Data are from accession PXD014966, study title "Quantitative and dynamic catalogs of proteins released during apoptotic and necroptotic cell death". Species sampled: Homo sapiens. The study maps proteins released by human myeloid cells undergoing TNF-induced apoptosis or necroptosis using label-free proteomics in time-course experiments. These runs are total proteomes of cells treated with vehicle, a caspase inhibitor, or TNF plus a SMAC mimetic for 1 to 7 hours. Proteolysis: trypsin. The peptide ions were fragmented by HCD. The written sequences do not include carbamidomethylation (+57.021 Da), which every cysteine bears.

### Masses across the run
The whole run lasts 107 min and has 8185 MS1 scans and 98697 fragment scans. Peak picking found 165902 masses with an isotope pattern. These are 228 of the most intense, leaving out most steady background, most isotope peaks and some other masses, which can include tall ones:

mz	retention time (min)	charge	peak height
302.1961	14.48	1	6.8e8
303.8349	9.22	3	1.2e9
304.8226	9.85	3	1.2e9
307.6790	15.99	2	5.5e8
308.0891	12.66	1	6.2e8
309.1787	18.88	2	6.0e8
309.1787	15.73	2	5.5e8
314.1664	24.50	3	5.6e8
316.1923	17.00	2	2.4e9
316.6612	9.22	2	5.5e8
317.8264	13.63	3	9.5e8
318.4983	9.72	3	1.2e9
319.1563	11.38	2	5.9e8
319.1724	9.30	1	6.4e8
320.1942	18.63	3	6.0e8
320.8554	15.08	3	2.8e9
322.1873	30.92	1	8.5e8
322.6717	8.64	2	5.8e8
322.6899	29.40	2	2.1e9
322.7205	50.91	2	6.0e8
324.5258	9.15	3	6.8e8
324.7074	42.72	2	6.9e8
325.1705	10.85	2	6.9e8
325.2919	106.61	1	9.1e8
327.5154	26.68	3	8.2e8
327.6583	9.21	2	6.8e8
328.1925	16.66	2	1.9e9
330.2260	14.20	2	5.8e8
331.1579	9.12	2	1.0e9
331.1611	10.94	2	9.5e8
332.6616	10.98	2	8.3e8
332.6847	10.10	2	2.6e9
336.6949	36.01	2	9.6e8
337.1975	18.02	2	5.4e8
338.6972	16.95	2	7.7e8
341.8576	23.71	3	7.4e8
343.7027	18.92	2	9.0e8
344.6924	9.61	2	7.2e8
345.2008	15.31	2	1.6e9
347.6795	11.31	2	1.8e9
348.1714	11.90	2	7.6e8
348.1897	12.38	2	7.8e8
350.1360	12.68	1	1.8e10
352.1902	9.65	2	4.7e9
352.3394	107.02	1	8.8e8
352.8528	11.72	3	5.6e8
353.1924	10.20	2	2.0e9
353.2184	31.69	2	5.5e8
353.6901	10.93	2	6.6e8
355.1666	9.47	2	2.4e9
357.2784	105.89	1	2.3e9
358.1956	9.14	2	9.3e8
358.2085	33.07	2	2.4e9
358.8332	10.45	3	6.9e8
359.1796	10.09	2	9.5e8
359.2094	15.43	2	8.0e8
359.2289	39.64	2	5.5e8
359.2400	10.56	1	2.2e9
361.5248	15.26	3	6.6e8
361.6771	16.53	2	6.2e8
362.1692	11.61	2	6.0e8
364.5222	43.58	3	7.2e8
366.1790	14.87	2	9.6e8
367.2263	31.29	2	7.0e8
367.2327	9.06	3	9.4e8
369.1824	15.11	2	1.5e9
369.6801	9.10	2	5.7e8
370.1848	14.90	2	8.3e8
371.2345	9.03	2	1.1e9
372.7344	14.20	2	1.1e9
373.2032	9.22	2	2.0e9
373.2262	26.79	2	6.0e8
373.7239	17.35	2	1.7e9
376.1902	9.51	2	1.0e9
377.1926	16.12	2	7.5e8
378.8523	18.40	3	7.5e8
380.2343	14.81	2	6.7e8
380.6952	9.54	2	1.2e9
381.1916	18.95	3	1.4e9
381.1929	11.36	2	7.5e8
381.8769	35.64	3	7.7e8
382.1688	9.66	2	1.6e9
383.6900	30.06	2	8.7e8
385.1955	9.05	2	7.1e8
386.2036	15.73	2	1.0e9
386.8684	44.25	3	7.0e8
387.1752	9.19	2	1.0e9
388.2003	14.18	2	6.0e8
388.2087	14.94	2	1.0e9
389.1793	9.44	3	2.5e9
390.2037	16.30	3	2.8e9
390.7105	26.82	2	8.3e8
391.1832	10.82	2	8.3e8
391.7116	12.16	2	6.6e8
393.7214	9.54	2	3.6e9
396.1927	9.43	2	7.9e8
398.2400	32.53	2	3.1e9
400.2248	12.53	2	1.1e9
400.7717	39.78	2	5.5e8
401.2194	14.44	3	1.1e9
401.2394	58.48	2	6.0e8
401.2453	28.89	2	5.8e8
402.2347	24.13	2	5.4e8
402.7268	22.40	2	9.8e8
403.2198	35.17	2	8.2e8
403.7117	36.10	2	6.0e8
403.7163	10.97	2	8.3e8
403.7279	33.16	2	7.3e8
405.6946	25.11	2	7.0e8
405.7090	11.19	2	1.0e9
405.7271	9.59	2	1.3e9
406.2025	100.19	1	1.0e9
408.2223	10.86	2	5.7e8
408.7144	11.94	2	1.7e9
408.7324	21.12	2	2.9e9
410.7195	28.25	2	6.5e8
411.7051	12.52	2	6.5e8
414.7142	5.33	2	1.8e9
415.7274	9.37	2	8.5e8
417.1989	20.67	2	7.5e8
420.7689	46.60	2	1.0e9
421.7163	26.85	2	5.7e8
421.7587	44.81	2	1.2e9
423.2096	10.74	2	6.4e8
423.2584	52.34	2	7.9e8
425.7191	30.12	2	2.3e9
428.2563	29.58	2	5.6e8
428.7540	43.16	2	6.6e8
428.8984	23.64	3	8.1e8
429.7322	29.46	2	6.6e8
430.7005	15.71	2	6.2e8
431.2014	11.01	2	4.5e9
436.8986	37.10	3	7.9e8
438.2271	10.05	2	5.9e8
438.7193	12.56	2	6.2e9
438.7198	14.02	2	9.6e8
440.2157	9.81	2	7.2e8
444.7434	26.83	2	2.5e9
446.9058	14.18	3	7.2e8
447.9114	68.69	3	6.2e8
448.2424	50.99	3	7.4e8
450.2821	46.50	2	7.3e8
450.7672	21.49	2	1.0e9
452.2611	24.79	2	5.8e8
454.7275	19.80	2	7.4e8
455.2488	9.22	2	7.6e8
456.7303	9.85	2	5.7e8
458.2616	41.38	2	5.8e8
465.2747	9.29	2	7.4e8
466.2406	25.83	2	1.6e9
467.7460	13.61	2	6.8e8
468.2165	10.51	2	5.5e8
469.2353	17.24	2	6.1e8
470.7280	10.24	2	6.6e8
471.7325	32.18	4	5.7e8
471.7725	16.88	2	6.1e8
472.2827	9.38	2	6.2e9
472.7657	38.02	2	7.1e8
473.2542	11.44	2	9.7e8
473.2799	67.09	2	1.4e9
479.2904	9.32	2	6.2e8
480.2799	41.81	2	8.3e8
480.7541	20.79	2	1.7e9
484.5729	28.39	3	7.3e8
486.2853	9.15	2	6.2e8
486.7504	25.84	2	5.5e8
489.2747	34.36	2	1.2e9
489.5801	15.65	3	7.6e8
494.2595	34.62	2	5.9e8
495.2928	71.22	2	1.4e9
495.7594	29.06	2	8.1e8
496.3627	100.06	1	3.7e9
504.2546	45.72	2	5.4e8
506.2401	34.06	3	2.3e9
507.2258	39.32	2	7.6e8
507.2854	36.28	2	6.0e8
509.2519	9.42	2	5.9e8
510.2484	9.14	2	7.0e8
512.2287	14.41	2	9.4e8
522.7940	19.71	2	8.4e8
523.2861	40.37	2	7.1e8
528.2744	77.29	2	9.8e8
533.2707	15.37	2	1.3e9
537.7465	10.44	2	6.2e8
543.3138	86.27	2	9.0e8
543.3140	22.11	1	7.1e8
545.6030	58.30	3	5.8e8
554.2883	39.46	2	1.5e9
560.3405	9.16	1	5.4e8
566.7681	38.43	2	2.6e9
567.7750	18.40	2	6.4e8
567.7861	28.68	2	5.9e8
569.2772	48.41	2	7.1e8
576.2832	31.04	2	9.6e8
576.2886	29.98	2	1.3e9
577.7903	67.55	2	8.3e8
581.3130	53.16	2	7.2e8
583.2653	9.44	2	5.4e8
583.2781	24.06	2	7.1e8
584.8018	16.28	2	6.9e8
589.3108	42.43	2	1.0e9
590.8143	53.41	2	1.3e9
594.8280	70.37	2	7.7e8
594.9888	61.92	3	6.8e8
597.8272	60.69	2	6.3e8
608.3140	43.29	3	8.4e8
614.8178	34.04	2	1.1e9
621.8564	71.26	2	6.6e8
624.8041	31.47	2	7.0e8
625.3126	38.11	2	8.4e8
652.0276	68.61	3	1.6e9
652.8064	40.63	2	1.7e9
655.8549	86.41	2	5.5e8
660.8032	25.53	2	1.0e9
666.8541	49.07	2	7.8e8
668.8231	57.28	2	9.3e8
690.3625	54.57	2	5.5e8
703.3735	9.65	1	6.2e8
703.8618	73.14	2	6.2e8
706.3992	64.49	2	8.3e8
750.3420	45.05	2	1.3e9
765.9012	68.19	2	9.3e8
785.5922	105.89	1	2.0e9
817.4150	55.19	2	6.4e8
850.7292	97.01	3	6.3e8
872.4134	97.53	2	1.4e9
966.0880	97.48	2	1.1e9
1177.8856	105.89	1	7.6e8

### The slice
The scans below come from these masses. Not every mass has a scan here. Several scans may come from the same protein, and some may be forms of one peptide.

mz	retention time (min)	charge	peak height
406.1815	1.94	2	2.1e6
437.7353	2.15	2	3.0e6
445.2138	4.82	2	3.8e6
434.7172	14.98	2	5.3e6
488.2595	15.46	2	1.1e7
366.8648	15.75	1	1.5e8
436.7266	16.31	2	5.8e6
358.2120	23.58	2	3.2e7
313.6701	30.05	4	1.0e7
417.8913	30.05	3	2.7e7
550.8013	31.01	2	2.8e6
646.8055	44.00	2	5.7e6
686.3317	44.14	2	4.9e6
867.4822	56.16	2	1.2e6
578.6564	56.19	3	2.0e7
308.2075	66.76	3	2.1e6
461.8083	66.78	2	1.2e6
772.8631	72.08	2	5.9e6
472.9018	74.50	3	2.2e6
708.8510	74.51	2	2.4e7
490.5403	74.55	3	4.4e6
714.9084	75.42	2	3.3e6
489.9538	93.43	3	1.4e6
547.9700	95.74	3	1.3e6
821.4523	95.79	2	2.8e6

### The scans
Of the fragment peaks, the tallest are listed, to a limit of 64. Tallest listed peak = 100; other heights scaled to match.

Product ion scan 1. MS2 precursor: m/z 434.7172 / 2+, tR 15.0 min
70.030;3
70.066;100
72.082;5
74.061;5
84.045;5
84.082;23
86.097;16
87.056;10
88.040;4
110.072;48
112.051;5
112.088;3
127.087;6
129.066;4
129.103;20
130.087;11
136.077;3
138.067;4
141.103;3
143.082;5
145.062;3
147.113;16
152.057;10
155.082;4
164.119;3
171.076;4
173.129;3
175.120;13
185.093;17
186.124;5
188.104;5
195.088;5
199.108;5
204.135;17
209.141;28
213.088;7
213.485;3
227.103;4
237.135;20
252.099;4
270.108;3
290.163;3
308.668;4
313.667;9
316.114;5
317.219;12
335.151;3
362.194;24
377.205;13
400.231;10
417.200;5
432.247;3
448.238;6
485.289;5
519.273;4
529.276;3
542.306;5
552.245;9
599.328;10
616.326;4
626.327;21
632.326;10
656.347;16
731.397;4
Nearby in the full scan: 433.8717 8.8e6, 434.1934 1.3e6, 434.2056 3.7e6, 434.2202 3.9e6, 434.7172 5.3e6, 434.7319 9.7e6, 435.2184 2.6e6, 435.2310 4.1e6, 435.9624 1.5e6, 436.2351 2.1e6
Peak labels: 175.120: y(1) +R, 485.289: y(5), 542.306: y(6) +G, 599.328: y(7) +G, 656.347: y(8) +G, 377.205: y(9)(2+) +P, 213.088: b(2) +DP, 270.108: b(3) +G, 252.099: b(3)-H2O, 88.040: a(1), 185.093: a(2), 70.066: Imm-P, 72.082: Imm-V, 112.088: Imm-R-NH3
ID: DPGGGGGPVR [secure, 99%]
Source protein: Interferon regulatory factor 2-binding protein 1 (IRF2BP1, Q8IU81)
Probable co-eluting peptide: HVAEDLGK (2+), giving 147.113: y(1), 204.135: y(2), 237.135: b(2), 317.219: y(3), 432.247: y(4), 552.245: b(5), 632.326: y(6), 731.397: y(7)

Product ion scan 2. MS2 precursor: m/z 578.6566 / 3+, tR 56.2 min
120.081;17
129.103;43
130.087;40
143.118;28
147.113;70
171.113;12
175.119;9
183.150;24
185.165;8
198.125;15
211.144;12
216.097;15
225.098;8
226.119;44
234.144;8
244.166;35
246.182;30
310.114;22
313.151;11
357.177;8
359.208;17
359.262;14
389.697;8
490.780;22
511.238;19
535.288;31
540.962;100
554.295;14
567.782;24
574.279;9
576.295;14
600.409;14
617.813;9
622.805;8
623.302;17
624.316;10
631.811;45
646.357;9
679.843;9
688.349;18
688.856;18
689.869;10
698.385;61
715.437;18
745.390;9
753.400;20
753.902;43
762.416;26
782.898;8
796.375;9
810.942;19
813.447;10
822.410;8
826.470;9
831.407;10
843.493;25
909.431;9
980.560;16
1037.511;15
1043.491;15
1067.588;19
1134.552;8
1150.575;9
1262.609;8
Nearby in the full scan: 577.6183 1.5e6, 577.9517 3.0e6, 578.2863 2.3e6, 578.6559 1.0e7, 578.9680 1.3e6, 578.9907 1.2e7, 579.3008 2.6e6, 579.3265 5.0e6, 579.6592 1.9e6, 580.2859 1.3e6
Peak labels: 147.113: y(1) +K, 246.182: y(2) +V, 359.262: y(3) +L, 244.166: y(4)(2+) +Q, 600.409: y(5) +L, 715.437: y(6) +D, 843.493: y(7) +Q, 980.560: y(8) +H, 490.780: y(8)(2+), 1067.588: y(9) +S, 698.385: y(12)(2+) +SQL, 762.416: y(13)(2+) +Q, 810.942: y(14)(2+) +P, 540.962: y(14)(3+), 211.144: b(2) +LP, 554.295: b(5) +QSQ, 1134.552: b(10), 567.782: b(10)(2+), 624.316: b(11)(2+) +L, 688.349: b(12)(2+) +Q, 129.103: y(1)-H2O, 130.087: y(1)-NH3, 826.470: y(7)-NH3, 646.357: y(11)-NH3(2+), 689.869: y(12)-NH3(2+), 753.400: y(13)-H2O(2+), 753.902: y(13)-NH3(2+), 679.843: b(12)-NH3(2+), 183.150: a(2), 198.125: internal PQ-CO, 216.097: internal QS, 225.098: internal SH, 226.119: internal PQ, 313.151: internal PQS, 357.177: internal QDL, 688.856: b(12)(2+)+i
ID: LPQSQLSHQDLQLVK [secure, 99%]
Source protein: Ribosomal protein S6 kinase alpha-1 (RPS6KA1, Q15418)

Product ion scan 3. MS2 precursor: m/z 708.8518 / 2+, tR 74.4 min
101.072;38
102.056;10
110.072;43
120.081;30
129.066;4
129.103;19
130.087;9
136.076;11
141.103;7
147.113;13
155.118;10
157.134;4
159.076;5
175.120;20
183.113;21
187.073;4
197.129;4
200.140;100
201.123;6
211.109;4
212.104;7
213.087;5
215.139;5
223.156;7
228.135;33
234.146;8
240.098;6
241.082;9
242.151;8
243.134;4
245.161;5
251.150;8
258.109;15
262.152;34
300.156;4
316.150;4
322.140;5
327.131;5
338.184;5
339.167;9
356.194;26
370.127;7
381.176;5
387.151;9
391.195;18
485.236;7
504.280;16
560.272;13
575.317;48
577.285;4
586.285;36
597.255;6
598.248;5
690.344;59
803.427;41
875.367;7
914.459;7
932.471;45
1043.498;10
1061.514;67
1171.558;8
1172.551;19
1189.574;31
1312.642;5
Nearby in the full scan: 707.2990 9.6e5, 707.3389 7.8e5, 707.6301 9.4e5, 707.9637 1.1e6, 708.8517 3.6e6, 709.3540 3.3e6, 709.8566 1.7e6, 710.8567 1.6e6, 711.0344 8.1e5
Peak labels: 175.120: y(1) +R, 262.152: y(2) +S, 391.195: y(3) +E, 504.280: y(4) +L, 575.317: y(5) +A, 690.344: y(6) +D, 803.427: y(7) +I, 932.471: y(8) +E, 1061.514: y(9) +E, 1189.574: y(10) +Q, 228.135: b(2) +NL, 356.194: b(3) +Q, 485.236: b(4) +E, 914.459: y(8)-H2O, 1043.498: y(9)-H2O, 1171.558: y(10)-H2O, 1172.551: y(10)-NH3, 586.285: y(10)-H2O(2+), 211.109: b(2)-NH3, 338.184: b(3)-H2O, 339.167: b(3)-NH3, 597.255: b(5)-NH3, 200.140: a(2), 159.076: internal DA-CO, 187.073: internal DA, 215.139: internal EI-CO, 240.098: internal QE-H2O, 242.151: internal LQ, 243.134: internal EI, 258.109: internal QE, 300.156: internal IDA, 387.151: internal QEE, 101.072: Imm-Q, 102.056: Imm-E
ID: NLQEEIDALESR [secure, 99%]
Source protein: Prefoldin subunit 4 (PFDN4, Q9NQP4)

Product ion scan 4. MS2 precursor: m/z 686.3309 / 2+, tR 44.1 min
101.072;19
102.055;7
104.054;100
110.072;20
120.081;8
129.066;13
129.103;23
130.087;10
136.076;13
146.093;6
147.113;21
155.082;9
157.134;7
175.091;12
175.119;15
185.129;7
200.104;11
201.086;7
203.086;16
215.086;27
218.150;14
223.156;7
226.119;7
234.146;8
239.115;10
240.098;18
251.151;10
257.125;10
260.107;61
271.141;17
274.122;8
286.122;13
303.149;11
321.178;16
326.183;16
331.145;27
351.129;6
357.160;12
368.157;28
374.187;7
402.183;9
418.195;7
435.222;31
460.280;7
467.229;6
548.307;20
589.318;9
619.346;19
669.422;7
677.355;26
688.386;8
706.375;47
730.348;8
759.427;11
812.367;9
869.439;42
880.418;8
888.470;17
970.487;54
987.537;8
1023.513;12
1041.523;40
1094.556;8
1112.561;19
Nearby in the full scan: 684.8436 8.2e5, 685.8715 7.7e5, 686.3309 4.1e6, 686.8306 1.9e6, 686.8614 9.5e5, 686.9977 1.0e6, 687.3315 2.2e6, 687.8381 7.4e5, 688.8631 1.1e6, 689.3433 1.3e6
Peak labels: 147.113: y(1) +K, 234.146: y(2) +S, 321.178: y(3) +S, 435.222: y(4) +N, 548.307: y(5) +L, 619.346: y(6) +A, 706.375: y(7) +S, 869.439: y(8) +Y, 970.487: y(9) +T, 1041.523: y(10) +A, 1112.561: y(11) +A, 129.066: b(2) +GA, 260.107: b(3) +M, 331.145: b(4) +A, 402.183: b(5) +A, 129.103: y(1)-H2O, 130.087: y(1)-NH3, 418.195: y(4)-NH3, 1023.513: y(10)-H2O, 1094.556: y(11)-H2O, 101.072: a(2), 303.149: a(4), 374.187: a(5), 157.134: internal AL-CO, 175.091: internal AM-CO, 185.129: internal AL, 203.086: internal AM, 274.122: internal AMA, 104.054: Imm-M, 136.076: Imm-Y
ID: GAMAATYSALNSSK [secure, 99%]
Source protein: Ribosomal protein S6 kinase alpha-1 (RPS6KA1, Q15418)

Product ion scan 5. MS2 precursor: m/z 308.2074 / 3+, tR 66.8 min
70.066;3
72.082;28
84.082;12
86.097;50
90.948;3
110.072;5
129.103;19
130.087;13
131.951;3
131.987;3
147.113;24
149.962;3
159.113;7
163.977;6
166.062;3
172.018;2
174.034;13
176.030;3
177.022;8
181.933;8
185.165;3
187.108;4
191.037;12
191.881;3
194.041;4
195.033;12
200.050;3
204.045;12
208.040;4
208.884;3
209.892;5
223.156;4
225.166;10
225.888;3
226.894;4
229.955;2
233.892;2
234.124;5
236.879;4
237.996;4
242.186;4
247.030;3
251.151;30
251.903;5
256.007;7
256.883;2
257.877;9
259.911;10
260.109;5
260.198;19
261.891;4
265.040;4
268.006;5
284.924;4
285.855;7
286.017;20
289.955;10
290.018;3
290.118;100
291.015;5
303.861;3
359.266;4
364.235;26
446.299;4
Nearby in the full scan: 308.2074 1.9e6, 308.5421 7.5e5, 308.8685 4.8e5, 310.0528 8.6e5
Peak labels: 147.113: y(1) +K, 260.198: y(2) +L, 359.266: y(3) +V, 446.299: y(4) +S, 251.151: b(2) +LH, 364.235: b(3) +L, 129.103: y(1)-H2O, 130.087: y(1)-NH3, 242.186: y(2)-H2O, 223.156: a(2), 72.082: Imm-V, 84.082: Imm-K-NH3, 86.097: Imm-L/I, 110.072: Imm-H
ID: LHLLSVLK [secure, 99%]
Source protein: Symplekin (SYMPK, Q92797)

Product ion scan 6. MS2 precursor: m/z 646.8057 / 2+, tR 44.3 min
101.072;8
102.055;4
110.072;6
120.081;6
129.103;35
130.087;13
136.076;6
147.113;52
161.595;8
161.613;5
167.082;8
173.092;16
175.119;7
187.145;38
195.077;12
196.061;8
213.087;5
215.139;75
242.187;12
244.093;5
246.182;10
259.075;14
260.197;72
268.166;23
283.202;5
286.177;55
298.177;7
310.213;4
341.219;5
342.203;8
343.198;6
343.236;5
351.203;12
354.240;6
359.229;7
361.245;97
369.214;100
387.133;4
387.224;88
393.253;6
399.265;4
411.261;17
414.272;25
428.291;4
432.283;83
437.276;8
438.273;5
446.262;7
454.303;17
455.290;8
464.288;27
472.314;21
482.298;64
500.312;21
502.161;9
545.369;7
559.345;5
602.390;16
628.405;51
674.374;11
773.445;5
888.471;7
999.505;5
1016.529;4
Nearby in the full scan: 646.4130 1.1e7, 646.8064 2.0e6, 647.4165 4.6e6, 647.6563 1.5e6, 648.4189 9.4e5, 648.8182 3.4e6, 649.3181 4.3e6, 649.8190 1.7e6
Peak labels: 147.113: y(1) +K, 246.182: y(2) +V, 446.262: y(4) +AE, 559.345: y(5) +L, 674.374: y(6) +D, 773.445: y(7) +V, 387.224: y(7)(2+), 888.471: y(8) +D, 1016.529: y(9) +Q, 129.103: y(1)-H2O, 130.087: y(1)-NH3, 999.505: y(9)-NH3, 213.087: b(2)-CH4SO, 259.075: b(2)-H2O, 387.133: b(3)-H2O, 502.161: b(4)-H2O, 102.055: a(1), 101.072: Imm-Q
ID: EM[+15.9949]QDVDLAEVK [secure, 99%]
Source protein: Protein NDRG1 (NDRG1, Q92597)

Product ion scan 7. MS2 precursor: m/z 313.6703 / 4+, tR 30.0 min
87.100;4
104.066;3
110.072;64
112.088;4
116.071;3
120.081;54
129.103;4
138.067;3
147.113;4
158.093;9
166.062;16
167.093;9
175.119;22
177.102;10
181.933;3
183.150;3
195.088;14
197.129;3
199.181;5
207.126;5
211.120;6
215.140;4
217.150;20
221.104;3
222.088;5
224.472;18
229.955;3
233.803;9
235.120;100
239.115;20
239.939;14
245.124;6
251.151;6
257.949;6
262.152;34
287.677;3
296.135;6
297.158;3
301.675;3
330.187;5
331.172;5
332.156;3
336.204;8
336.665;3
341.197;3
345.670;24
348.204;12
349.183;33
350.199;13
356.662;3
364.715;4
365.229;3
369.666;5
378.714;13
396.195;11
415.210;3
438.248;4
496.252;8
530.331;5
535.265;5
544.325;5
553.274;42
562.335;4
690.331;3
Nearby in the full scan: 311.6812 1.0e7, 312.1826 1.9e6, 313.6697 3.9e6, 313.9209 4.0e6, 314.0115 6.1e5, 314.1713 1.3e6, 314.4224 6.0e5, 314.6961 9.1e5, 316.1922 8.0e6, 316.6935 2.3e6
Peak labels: 175.119: y(1) +R, 262.152: y(2) +S, 349.183: y(3) +S, 496.252: y(4) +F, 553.274: y(5) +G, 690.331: y(6) +H, 345.670: y(6)(2+), 396.195: y(7)(2+) +T, 235.120: b(2) +PH, 348.204: b(3) +L, 562.335: b(5) +IT, 350.199: b(6)(2+) +H, 233.803: b(6)(3+), 378.714: b(7)(2+) +G, 158.093: y(1)-NH3, 245.124: y(2)-NH3, 331.172: y(3)-H2O, 332.156: y(3)-NH3, 535.265: y(5)-H2O, 336.665: y(6)-H2O(2+), 544.325: b(5)-H2O, 341.197: b(6)-H2O(2+), 207.126: a(2), 167.093: internal HG-CO, 195.088: internal HG, 197.129: internal IT-H2O, 211.120: internal TH-CO, 215.140: internal IT, 221.104: internal TH-H2O, 239.115: internal TH, 251.151: internal HL, 296.135: internal THG, 110.072: Imm-H, 112.088: Imm-R-NH3, 120.081: Imm-F
ID: PHLITHGFSSR [secure, 99%]
Source protein: U3 small nucleolar ribonucleoprotein protein IMP4 (IMP4, Q96G21)

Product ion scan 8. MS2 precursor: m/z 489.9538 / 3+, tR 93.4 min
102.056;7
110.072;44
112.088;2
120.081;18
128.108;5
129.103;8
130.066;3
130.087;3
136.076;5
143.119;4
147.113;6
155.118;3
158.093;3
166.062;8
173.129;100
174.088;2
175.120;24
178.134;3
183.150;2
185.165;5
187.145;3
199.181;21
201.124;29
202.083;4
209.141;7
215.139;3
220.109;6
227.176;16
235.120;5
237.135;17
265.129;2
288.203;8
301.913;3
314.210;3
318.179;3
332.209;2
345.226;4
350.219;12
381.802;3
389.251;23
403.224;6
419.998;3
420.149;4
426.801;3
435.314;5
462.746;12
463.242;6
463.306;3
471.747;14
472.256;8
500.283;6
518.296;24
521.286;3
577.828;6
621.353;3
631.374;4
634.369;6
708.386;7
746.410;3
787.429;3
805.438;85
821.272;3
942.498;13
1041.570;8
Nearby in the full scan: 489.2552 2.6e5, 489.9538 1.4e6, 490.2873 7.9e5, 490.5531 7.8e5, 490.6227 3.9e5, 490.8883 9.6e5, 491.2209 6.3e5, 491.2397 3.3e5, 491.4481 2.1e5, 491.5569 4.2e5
Peak labels: 175.120: y(1) +R, 288.203: y(2) +I, 621.353: y(4) +WF, 708.386: y(5) +S, 805.438: y(6) +P, 403.224: y(6)(2+), 942.498: y(7) +H, 471.747: y(7)(2+), 1041.570: y(8) +V, 521.286: y(8)(2+), 577.828: y(9)(2+) +I, 634.369: y(10)(2+) +I, 201.124: b(2) +SL, 314.210: b(3) +I, 158.093: y(1)-NH3, 787.429: y(6)-H2O, 462.746: y(7)-H2O(2+), 463.242: y(7)-NH3(2+), 173.129: a(2), 199.181: internal LI-CO, 209.141: internal VH-CO, 227.176: internal LI, 235.120: internal HP, 237.135: internal VH, 350.219: internal IVH, 463.306: internal IIVH, 110.072: Imm-H, 112.088: Imm-R-NH3, 120.081: Imm-F
ID: SLIIVHPSWFIR [secure, 99%]
Source protein: BCL2/adenovirus E1B 19 kDa protein-interacting protein 2 (BNIP2, Q12982) (or a close relative)

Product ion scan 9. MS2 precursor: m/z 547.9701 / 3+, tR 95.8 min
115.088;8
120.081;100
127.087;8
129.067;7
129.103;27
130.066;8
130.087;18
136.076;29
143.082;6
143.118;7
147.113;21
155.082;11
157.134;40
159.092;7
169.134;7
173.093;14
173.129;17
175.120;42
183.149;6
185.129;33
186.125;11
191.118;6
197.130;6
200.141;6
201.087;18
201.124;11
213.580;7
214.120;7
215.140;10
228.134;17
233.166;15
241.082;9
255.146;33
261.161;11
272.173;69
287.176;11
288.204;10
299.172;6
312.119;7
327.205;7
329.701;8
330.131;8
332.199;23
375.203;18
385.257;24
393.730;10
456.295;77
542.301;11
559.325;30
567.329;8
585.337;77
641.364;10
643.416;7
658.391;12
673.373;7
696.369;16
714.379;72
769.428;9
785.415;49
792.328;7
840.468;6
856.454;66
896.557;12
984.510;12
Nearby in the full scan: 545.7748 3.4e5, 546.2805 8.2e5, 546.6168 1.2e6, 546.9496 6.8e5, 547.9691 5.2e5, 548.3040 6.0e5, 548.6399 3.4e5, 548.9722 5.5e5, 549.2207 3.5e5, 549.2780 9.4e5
Peak labels: 175.120: y(1) +R, 272.173: y(2) +P, 385.257: y(3) +L, 456.295: y(4) +A, 585.337: y(5) +E, 714.379: y(6) +E, 785.415: y(7) +A, 856.454: y(8) +A, 984.510: y(9) +Q, 185.129: b(2) +LA, 332.199: b(3) +F, 559.325: b(5) +LN, 658.391: b(6) +V, 255.146: y(2)-NH3, 567.329: y(5)-H2O, 696.369: y(6)-H2O, 641.364: b(6)-NH3, 769.428: b(7)-NH3, 840.468: b(8)-NH3, 157.134: a(2), 115.088: internal AA-CO, 143.082: internal AA, 173.093: internal AE-CO, 186.125: internal NV-CO, 200.141: internal LN-CO, 201.087: internal AE, 214.120: internal NV, 228.134: internal LN, 233.166: internal FL-CO, 261.161: internal FL, 299.172: internal VQA, 312.119: internal AEE-H2O, 327.205: internal LNV, 330.131: internal AEE, 375.203: internal FLN, 120.081: Imm-F
ID: LAFLNVQAAEEALPR [secure, 99%]
Source protein: Glycerol-3-phosphate dehydrogenase, mitochondrial (GPD2, P43304)

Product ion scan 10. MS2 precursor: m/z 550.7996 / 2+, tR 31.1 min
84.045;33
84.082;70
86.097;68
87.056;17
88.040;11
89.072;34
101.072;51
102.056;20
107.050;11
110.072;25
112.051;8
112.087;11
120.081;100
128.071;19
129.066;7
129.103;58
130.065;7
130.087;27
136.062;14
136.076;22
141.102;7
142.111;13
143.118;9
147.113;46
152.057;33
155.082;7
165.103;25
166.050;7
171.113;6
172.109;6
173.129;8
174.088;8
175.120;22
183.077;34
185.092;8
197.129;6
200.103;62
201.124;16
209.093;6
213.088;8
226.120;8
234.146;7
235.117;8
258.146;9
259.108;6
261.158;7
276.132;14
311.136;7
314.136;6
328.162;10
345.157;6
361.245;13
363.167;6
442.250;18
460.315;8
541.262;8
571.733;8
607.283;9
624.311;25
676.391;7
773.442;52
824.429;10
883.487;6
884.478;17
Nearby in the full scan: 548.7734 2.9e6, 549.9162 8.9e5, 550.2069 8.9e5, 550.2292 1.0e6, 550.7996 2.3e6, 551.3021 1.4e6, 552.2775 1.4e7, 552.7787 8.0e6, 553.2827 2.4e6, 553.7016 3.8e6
Peak labels: 147.113: y(1) +K, 361.245: y(3) +TL, 460.315: y(4) +V, 676.391: y(6) +SE, 773.442: y(7) +P, 200.103: b(2) +AQ, 328.162: b(3) +Q, 129.103: y(1)-H2O, 130.087: y(1)-NH3, 883.487: y(8)-H2O, 884.478: y(8)-NH3, 442.250: y(8)-H2O(2+), 183.077: b(2)-NH3, 311.136: b(3)-NH3, 172.109: a(2), 314.136: internal PSE, 84.045: Imm-E-H2O, 84.082: Imm-K-NH3, 86.097: Imm-L/I, 101.072: Imm-Q, 102.056: Imm-E
ID: AQQPSEVTLK [secure, 99%]
Source protein: Arf-GAP with SH3 domain, ANK repeat and PH domain-containing protein 1 (ASAP1, Q9ULH1)

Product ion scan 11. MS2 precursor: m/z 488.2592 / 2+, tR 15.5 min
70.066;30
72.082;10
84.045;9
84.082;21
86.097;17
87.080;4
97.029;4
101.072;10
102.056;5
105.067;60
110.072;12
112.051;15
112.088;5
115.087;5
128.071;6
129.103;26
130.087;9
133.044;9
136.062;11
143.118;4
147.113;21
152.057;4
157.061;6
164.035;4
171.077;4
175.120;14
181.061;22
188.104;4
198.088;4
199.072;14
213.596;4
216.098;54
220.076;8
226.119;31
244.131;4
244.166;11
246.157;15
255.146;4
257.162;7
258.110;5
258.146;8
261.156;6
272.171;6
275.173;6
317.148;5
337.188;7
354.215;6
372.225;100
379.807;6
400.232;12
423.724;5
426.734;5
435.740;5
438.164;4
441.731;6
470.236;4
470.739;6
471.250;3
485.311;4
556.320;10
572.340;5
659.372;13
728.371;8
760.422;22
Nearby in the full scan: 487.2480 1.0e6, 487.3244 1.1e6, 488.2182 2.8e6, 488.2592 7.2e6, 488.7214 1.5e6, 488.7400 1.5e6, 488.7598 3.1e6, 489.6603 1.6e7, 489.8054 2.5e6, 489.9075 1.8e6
Peak labels: 147.113: y(1) +K, 275.173: y(2) +Q, 372.225: y(3) +P, 485.311: y(4) +I, 572.340: y(5) +S, 659.372: y(6) +S, 760.422: y(7) +T, 216.098: b(2) +SQ, 317.148: b(3) +T, 129.103: y(1)-H2O, 130.087: y(1)-NH3, 257.162: y(2)-H2O, 258.146: y(2)-NH3, 354.215: y(3)-H2O, 435.740: y(8)-H2O(2+), 198.088: b(2)-H2O, 199.072: b(2)-NH3, 188.104: a(2), 226.119: internal PQ, 70.066: Imm-P, 84.045: Imm-Q-NH3, 84.082: Imm-K-NH3, 86.097: Imm-L/I, 101.072: Imm-Q
ID: SQTSSIPQK [secure, 99%]
Source protein: Ubiquitin-associated protein 2-like (UBAP2L, Q14157)

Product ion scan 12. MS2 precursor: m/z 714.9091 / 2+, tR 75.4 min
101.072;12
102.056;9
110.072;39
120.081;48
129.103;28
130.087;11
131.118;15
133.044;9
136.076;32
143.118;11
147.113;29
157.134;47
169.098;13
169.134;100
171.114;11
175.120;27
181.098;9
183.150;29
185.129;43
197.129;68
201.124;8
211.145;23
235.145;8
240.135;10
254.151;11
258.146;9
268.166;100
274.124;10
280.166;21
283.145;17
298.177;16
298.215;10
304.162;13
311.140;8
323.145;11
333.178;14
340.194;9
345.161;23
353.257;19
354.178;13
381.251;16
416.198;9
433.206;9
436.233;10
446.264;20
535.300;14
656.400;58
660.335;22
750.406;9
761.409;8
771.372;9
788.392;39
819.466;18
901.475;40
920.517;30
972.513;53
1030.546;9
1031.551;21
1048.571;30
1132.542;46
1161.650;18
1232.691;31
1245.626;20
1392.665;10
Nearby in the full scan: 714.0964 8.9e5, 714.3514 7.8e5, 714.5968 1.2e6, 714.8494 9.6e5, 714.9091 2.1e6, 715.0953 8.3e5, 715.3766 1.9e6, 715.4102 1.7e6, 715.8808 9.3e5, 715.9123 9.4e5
Peak labels: 147.113: y(1) +K, 333.178: y(3) +GE, 446.264: y(4) +L, 656.400: y(6) +PI, 819.466: y(7) +Y, 920.517: y(8) +T, 1048.571: y(9) +Q, 1161.650: y(10) +I, 1232.691: y(11) +A, 197.129: b(2) +PV, 268.166: b(3) +A, 381.251: b(4) +I, 129.103: y(1)-H2O, 130.087: y(1)-NH3, 258.146: y(2)-H2O, 1031.551: y(9)-NH3, 169.134: a(2), 353.257: a(4), 143.118: internal VA-CO, 157.134: internal AI-CO, 171.114: internal VA, 183.150: internal PI-CO, 185.129: internal AI, 211.145: internal PI, 101.072: Imm-Q, 102.056: Imm-E, 136.076: Imm-Y
ID: PVAIQTYPILGEK [secure, 99%]
Source protein: U3 small nucleolar RNA-associated protein 15 homolog (UTP15, Q8TED0)

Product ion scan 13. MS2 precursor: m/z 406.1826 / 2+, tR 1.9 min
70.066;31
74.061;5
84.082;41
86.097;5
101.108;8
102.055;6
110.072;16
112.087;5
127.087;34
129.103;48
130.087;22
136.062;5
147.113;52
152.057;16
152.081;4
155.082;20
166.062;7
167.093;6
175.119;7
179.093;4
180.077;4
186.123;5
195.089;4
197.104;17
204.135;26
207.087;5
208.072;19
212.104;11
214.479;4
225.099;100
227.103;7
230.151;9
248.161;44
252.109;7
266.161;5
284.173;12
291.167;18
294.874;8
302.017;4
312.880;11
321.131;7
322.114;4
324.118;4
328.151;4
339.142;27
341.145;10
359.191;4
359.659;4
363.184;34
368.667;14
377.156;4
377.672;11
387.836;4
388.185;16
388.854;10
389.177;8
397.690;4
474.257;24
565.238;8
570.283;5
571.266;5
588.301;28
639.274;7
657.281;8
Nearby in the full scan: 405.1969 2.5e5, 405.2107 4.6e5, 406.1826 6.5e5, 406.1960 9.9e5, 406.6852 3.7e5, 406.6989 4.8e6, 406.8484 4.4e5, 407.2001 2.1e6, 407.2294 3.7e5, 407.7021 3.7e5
Peak labels: 147.113: y(1) +K, 284.173: y(2) +H, 657.281: y(5) +EED, 377.672: y(6)(2+) +P, 155.082: b(2) +GP, 129.103: y(1)-H2O, 130.087: y(1)-NH3, 266.161: y(2)-H2O, 639.274: y(5)-H2O, 368.667: y(6)-H2O(2+), 127.087: a(2), 70.066: Imm-P, 84.082: Imm-K-NH3, 101.108: Imm-K, 102.055: Imm-E, 110.072: Imm-H
ID: GPEEDHK [probable, 85%]
Source protein: Ubiquinol-cytochrome c reductase complex assembly factor 2 (UQCC2, Q9BRT2)

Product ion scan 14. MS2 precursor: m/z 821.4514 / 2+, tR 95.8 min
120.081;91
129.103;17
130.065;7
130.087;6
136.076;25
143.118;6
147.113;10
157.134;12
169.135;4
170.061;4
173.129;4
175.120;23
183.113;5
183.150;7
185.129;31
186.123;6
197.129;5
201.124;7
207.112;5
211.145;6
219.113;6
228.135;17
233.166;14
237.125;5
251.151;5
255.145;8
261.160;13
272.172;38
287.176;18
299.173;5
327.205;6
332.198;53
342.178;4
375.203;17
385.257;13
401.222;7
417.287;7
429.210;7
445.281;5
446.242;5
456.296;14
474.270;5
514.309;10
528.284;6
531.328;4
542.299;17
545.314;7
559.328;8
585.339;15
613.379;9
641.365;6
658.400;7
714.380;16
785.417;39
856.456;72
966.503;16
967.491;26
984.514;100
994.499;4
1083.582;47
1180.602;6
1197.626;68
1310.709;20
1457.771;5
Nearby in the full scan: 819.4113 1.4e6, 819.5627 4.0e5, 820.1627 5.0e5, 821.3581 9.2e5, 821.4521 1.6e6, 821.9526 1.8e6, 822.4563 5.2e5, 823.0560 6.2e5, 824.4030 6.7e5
Same neutral mass as scan 9, at another charge and at about the same time. Recurring here: that scan's y(2), y(3), y(4), y(5), y(6), y(7), y(8) and y(9).
Peak labels: 175.120: y(1) +R, 272.172: y(2) +P, 385.257: y(3) +L, 456.296: y(4) +A, 585.339: y(5) +E, 714.380: y(6) +E, 785.417: y(7) +A, 856.456: y(8) +A, 984.514: y(9) +Q, 1083.582: y(10) +V, 542.299: y(10)(2+), 1197.626: y(11) +N, 1310.709: y(12) +L, 1457.771: y(13) +F, 185.129: b(2) +LA, 332.198: b(3) +F, 445.281: b(4) +L, 559.328: b(5) +N, 658.400: b(6) +V, 255.145: y(2)-NH3, 966.503: y(9)-H2O, 967.491: y(9)-NH3, 1180.602: y(11)-NH3, 641.365: b(6)-NH3, 157.134: a(2), 417.287: a(4), 531.328: a(5), 183.150: internal LP-CO, 211.145: internal LP, 219.113: internal AF, 228.135: internal LN, 233.166: internal FL-CO, 261.160: internal FL, 299.173: internal VQA, 327.205: internal LNV, 342.178: internal NVQ, 375.203: internal FLN, 446.242: internal AFLN, 474.270: internal FLNV, 120.081: Imm-F
ID: LAFLNVQAAEEALPR [secure, 99%]
Source protein: Glycerol-3-phosphate dehydrogenase, mitochondrial (GPD2, P43304)

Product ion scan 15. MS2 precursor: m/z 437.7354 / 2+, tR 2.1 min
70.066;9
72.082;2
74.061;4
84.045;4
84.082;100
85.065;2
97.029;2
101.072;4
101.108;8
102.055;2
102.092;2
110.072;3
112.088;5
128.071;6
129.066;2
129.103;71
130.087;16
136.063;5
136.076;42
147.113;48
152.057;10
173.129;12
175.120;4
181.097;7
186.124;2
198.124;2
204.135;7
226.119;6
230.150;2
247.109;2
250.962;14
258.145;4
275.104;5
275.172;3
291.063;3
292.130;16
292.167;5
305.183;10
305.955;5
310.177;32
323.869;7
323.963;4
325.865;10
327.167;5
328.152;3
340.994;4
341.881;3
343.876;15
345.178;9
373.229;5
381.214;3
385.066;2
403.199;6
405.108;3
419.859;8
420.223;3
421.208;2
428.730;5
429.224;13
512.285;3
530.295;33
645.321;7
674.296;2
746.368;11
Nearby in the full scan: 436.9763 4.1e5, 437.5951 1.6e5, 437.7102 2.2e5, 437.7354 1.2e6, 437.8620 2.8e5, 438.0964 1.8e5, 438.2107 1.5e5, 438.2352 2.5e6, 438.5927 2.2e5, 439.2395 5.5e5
Peak labels: 147.113: y(1) +K, 204.135: y(2) +G, 305.183: y(3) +T, 530.295: y(5) +PQ, 645.321: y(6) +D, 746.368: y(7) +T, 230.150: b(2) +KT, 345.178: b(3) +D, 129.103: y(1)-H2O, 130.087: y(1)-NH3, 186.124: y(2)-H2O, 512.285: y(5)-H2O, 327.167: b(3)-H2O, 328.152: b(3)-NH3, 101.108: a(1), 428.730: precursor-H2O(2+), 429.224: precursor-NH3(2+), 70.066: Imm-P, 74.061: Imm-T, 84.045: Imm-Q-NH3, 84.082: Imm-K-NH3, 101.072: Imm-Q
ID: KTDPQTGK [secure, 99%]
Source protein: Glycerol-3-phosphate dehydrogenase, mitochondrial (GPD2, P43304)

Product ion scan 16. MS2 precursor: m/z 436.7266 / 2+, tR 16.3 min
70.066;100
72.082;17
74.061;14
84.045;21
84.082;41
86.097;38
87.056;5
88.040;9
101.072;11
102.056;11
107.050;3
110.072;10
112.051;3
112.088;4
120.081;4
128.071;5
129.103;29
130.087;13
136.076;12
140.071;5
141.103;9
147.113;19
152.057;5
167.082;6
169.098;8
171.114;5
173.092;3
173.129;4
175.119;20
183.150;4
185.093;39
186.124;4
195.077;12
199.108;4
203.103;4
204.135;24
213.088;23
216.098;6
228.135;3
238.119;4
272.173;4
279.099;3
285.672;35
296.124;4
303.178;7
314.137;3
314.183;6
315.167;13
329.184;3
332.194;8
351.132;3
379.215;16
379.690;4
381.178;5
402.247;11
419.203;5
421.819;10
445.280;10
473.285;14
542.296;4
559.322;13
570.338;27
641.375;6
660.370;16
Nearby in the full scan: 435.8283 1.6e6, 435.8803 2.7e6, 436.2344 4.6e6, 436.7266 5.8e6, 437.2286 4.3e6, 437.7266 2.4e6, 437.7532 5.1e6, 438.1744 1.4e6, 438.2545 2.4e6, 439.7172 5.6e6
Peak labels: 147.113: y(1) +K, 204.135: y(2) +G, 332.194: y(3) +Q, 445.280: y(4) +L, 559.322: y(5) +N, 660.370: y(6) +T, 379.215: y(7)(2+) +P, 213.088: b(2) +DP, 314.137: b(3) +T, 129.103: y(1)-H2O, 130.087: y(1)-NH3, 186.124: y(2)-H2O, 314.183: y(3)-H2O, 315.167: y(3)-NH3, 542.296: y(5)-NH3, 195.077: b(2)-H2O, 296.124: b(3)-H2O, 88.040: a(1), 185.093: a(2), 171.114: internal PT-CO, 199.108: internal PT, 216.098: internal TN, 228.135: internal NL, 329.184: internal TNL, 70.066: Imm-P, 74.061: Imm-T, 84.045: Imm-Q-NH3, 84.082: Imm-K-NH3, 86.097: Imm-L/I, 87.056: Imm-N, 101.072: Imm-Q
ID: DPTNLQGK [secure, 98%]
Source protein: Spectrin alpha chain, non-erythrocytic 1 (SPTAN1, Q13813) (or a close relative)

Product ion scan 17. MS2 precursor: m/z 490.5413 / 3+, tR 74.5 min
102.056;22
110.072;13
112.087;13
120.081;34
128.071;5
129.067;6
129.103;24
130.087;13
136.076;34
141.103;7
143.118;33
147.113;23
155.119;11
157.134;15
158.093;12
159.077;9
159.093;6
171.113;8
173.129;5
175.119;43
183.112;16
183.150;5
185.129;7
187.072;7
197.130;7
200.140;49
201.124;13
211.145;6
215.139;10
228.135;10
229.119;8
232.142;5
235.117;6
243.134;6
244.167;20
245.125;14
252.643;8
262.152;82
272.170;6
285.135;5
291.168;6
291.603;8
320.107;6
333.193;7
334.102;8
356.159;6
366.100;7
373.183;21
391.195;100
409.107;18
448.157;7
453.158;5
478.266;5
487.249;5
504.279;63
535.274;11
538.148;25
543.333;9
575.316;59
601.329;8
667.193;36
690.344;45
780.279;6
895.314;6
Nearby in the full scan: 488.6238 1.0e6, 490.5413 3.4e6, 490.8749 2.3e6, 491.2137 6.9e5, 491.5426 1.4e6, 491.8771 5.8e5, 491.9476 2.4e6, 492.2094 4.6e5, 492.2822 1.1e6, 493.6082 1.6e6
Compared with scan 3, this peptide measures about 52.91 Da heavier. The peaks in common include scan 3's b(2), y(1), y(2), y(3), y(4), y(5) and y(6). Shifted by that mass: scan 3's b(4) to 538.148.
Peak labels: 175.119: y(1) +R, 262.152: y(2) +S, 391.195: y(3) +E, 504.279: y(4) +L, 252.643: y(4)(2+), 575.316: y(5) +A, 690.344: y(6) +D, 228.135: b(2) +NL, 538.148: b(4) +QE[+52.9115], 667.193: b(5) +E, 780.279: b(6) +I, 158.093: y(1)-NH3, 245.125: y(2)-NH3, 373.183: y(3)-H2O, 487.249: y(4)-NH3, 200.140: a(2), 157.134: internal AL-CO, 159.077: internal DA-CO, 185.129: internal AL, 187.072: internal DA, 201.124: internal ID-CO, 215.139: internal EI-CO, 229.119: internal ID, 243.134: internal EI, 102.056: Imm-E, 112.087: Imm-R-NH3
ID: NLQEEIDALESR, carrying an iron(III) ion in place of three protons (+52.911 Da) at an undetermined site [probable, 90%]
Source protein: Prefoldin subunit 4 (PFDN4, Q9NQP4)

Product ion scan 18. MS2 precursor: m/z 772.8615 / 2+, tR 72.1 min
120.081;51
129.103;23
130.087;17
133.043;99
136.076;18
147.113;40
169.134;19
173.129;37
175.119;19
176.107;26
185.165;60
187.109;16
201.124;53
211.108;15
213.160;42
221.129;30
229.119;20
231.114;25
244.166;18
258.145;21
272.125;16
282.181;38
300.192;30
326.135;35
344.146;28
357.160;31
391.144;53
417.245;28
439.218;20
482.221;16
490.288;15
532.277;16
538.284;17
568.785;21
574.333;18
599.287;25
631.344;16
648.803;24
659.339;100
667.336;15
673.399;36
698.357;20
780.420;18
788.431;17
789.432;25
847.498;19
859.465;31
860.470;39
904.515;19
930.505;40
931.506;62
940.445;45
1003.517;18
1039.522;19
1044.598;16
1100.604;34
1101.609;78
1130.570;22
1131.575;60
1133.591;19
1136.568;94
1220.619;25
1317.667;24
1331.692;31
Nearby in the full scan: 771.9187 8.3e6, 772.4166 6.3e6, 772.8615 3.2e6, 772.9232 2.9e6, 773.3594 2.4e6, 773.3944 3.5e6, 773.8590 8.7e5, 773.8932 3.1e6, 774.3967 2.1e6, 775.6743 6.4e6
Peak labels: 147.113: y(1) +K, 439.218: y(3) +YE, 538.284: y(4) +V, 667.336: y(5) +E, 780.420: y(6) +L, 940.445: y(7) +C, 1039.522: y(8) +V, 1136.568: y(9) +P, 568.785: y(9)(2+), 648.803: y(10)(2+) +C, 129.103: y(1)-H2O, 130.087: y(1)-NH3, 258.145: y(2)-H2O, 231.114: b(2)-H2O, 391.144: b(3)-H2O, 221.129: a(2), 357.160: internal CPV, 599.287: internal PVCLE, 698.357: internal PVCLEV, 120.081: Imm-F, 133.043: Imm-C(cam), 136.076: Imm-Y
ID: FTCPVCLEVYEK [secure, 99%]
Source protein: E3 ubiquitin-protein ligase RNF114 (RNF114, Q9Y508)

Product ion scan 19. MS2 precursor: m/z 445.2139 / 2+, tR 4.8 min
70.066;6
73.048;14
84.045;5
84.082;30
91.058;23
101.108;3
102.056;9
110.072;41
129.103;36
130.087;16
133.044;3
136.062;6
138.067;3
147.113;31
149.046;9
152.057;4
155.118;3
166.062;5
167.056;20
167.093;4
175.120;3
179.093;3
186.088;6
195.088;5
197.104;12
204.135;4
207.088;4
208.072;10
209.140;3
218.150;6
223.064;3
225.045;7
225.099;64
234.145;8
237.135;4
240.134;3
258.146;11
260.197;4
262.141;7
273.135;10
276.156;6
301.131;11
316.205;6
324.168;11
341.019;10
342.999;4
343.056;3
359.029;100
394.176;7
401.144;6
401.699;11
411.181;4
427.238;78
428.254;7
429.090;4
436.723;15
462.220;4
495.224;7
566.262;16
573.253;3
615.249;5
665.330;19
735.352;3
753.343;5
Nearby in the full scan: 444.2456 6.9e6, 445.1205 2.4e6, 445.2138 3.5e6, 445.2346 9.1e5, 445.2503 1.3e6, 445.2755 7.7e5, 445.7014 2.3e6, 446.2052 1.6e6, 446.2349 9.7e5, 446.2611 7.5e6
Peak labels: 147.113: y(1) +K, 234.145: y(2) +S, 394.176: y(3) +C, 495.224: y(4) +T, 566.262: y(5) +A, 665.330: y(6) +V, 401.699: y(7)(2+) +H, 225.099: b(2) +SH, 324.168: b(3) +V, 129.103: y(1)-H2O, 130.087: y(1)-NH3, 207.088: b(2)-H2O, 197.104: a(2), 84.082: Imm-K-NH3, 101.108: Imm-K, 110.072: Imm-H, 133.044: Imm-C(cam)
ID: SHVATCSK [secure, 99%]
Source protein: E3 ubiquitin-protein ligase RNF114 (RNF114, Q9Y508)

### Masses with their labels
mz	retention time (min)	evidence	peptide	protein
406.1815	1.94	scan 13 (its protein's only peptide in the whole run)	GPEEDHK	UQCC2 (rests on one peptide)
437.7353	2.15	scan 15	KTDPQTGK	GPD2
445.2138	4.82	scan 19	SHVATCSK	RNF114
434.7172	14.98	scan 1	DPGGGGGPVR	IRF2BP1
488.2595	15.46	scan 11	SQTSSIPQK	UBAP2L
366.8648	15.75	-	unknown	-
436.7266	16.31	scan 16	DPTNLQGK	SPTAN1 (or a close relative)
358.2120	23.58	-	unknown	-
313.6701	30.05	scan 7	PHLITHGFSSR	IMP4
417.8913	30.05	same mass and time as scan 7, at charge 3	PHLITHGFSSR	IMP4
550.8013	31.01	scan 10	AQQPSEVTLK	ASAP1
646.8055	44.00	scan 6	EM[+15.9949]QDVDLAEVK	NDRG1
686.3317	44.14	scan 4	GAMAATYSALNSSK	RPS6KA1
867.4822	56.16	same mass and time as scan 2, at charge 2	LPQSQLSHQDLQLVK	RPS6KA1
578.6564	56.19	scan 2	LPQSQLSHQDLQLVK	RPS6KA1
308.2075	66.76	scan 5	LHLLSVLK	SYMPK
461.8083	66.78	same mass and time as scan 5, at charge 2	LHLLSVLK	SYMPK
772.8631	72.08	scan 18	FTCPVCLEVYEK	RNF114
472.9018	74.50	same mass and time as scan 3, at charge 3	NLQEEIDALESR	PFDN4
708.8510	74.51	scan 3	NLQEEIDALESR	PFDN4
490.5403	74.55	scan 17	NLQEEIDALESR, carrying an iron(III) ion in place of three protons (+52.911 Da) at an undetermined site	PFDN4
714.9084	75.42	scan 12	PVAIQTYPILGEK	UTP15
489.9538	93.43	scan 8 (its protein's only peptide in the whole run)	SLIIVHPSWFIR	BNIP2 (or a close relative) (rests on one peptide)
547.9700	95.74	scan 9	LAFLNVQAAEEALPR	GPD2
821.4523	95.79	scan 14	LAFLNVQAAEEALPR	GPD2

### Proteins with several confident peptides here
- Scans 2 and 4: 2 peptides of Ribosomal protein S6 kinase alpha-1 (RPS6KA1, Q15418). These scans cover residues 681-709 of its 735 residues.
- Scans 9, 14 and 15: 2 peptides of Glycerol-3-phosphate dehydrogenase, mitochondrial (GPD2, P43304). These scans cover residues 255-262 and 558-572 of its 727 residues.
- Scans 18 and 19: 2 peptides of E3 ubiquitin-protein ligase RNF114 (RNF114, Q9Y508). These scans cover residues 27-38 and 105-112 of its 228 residues.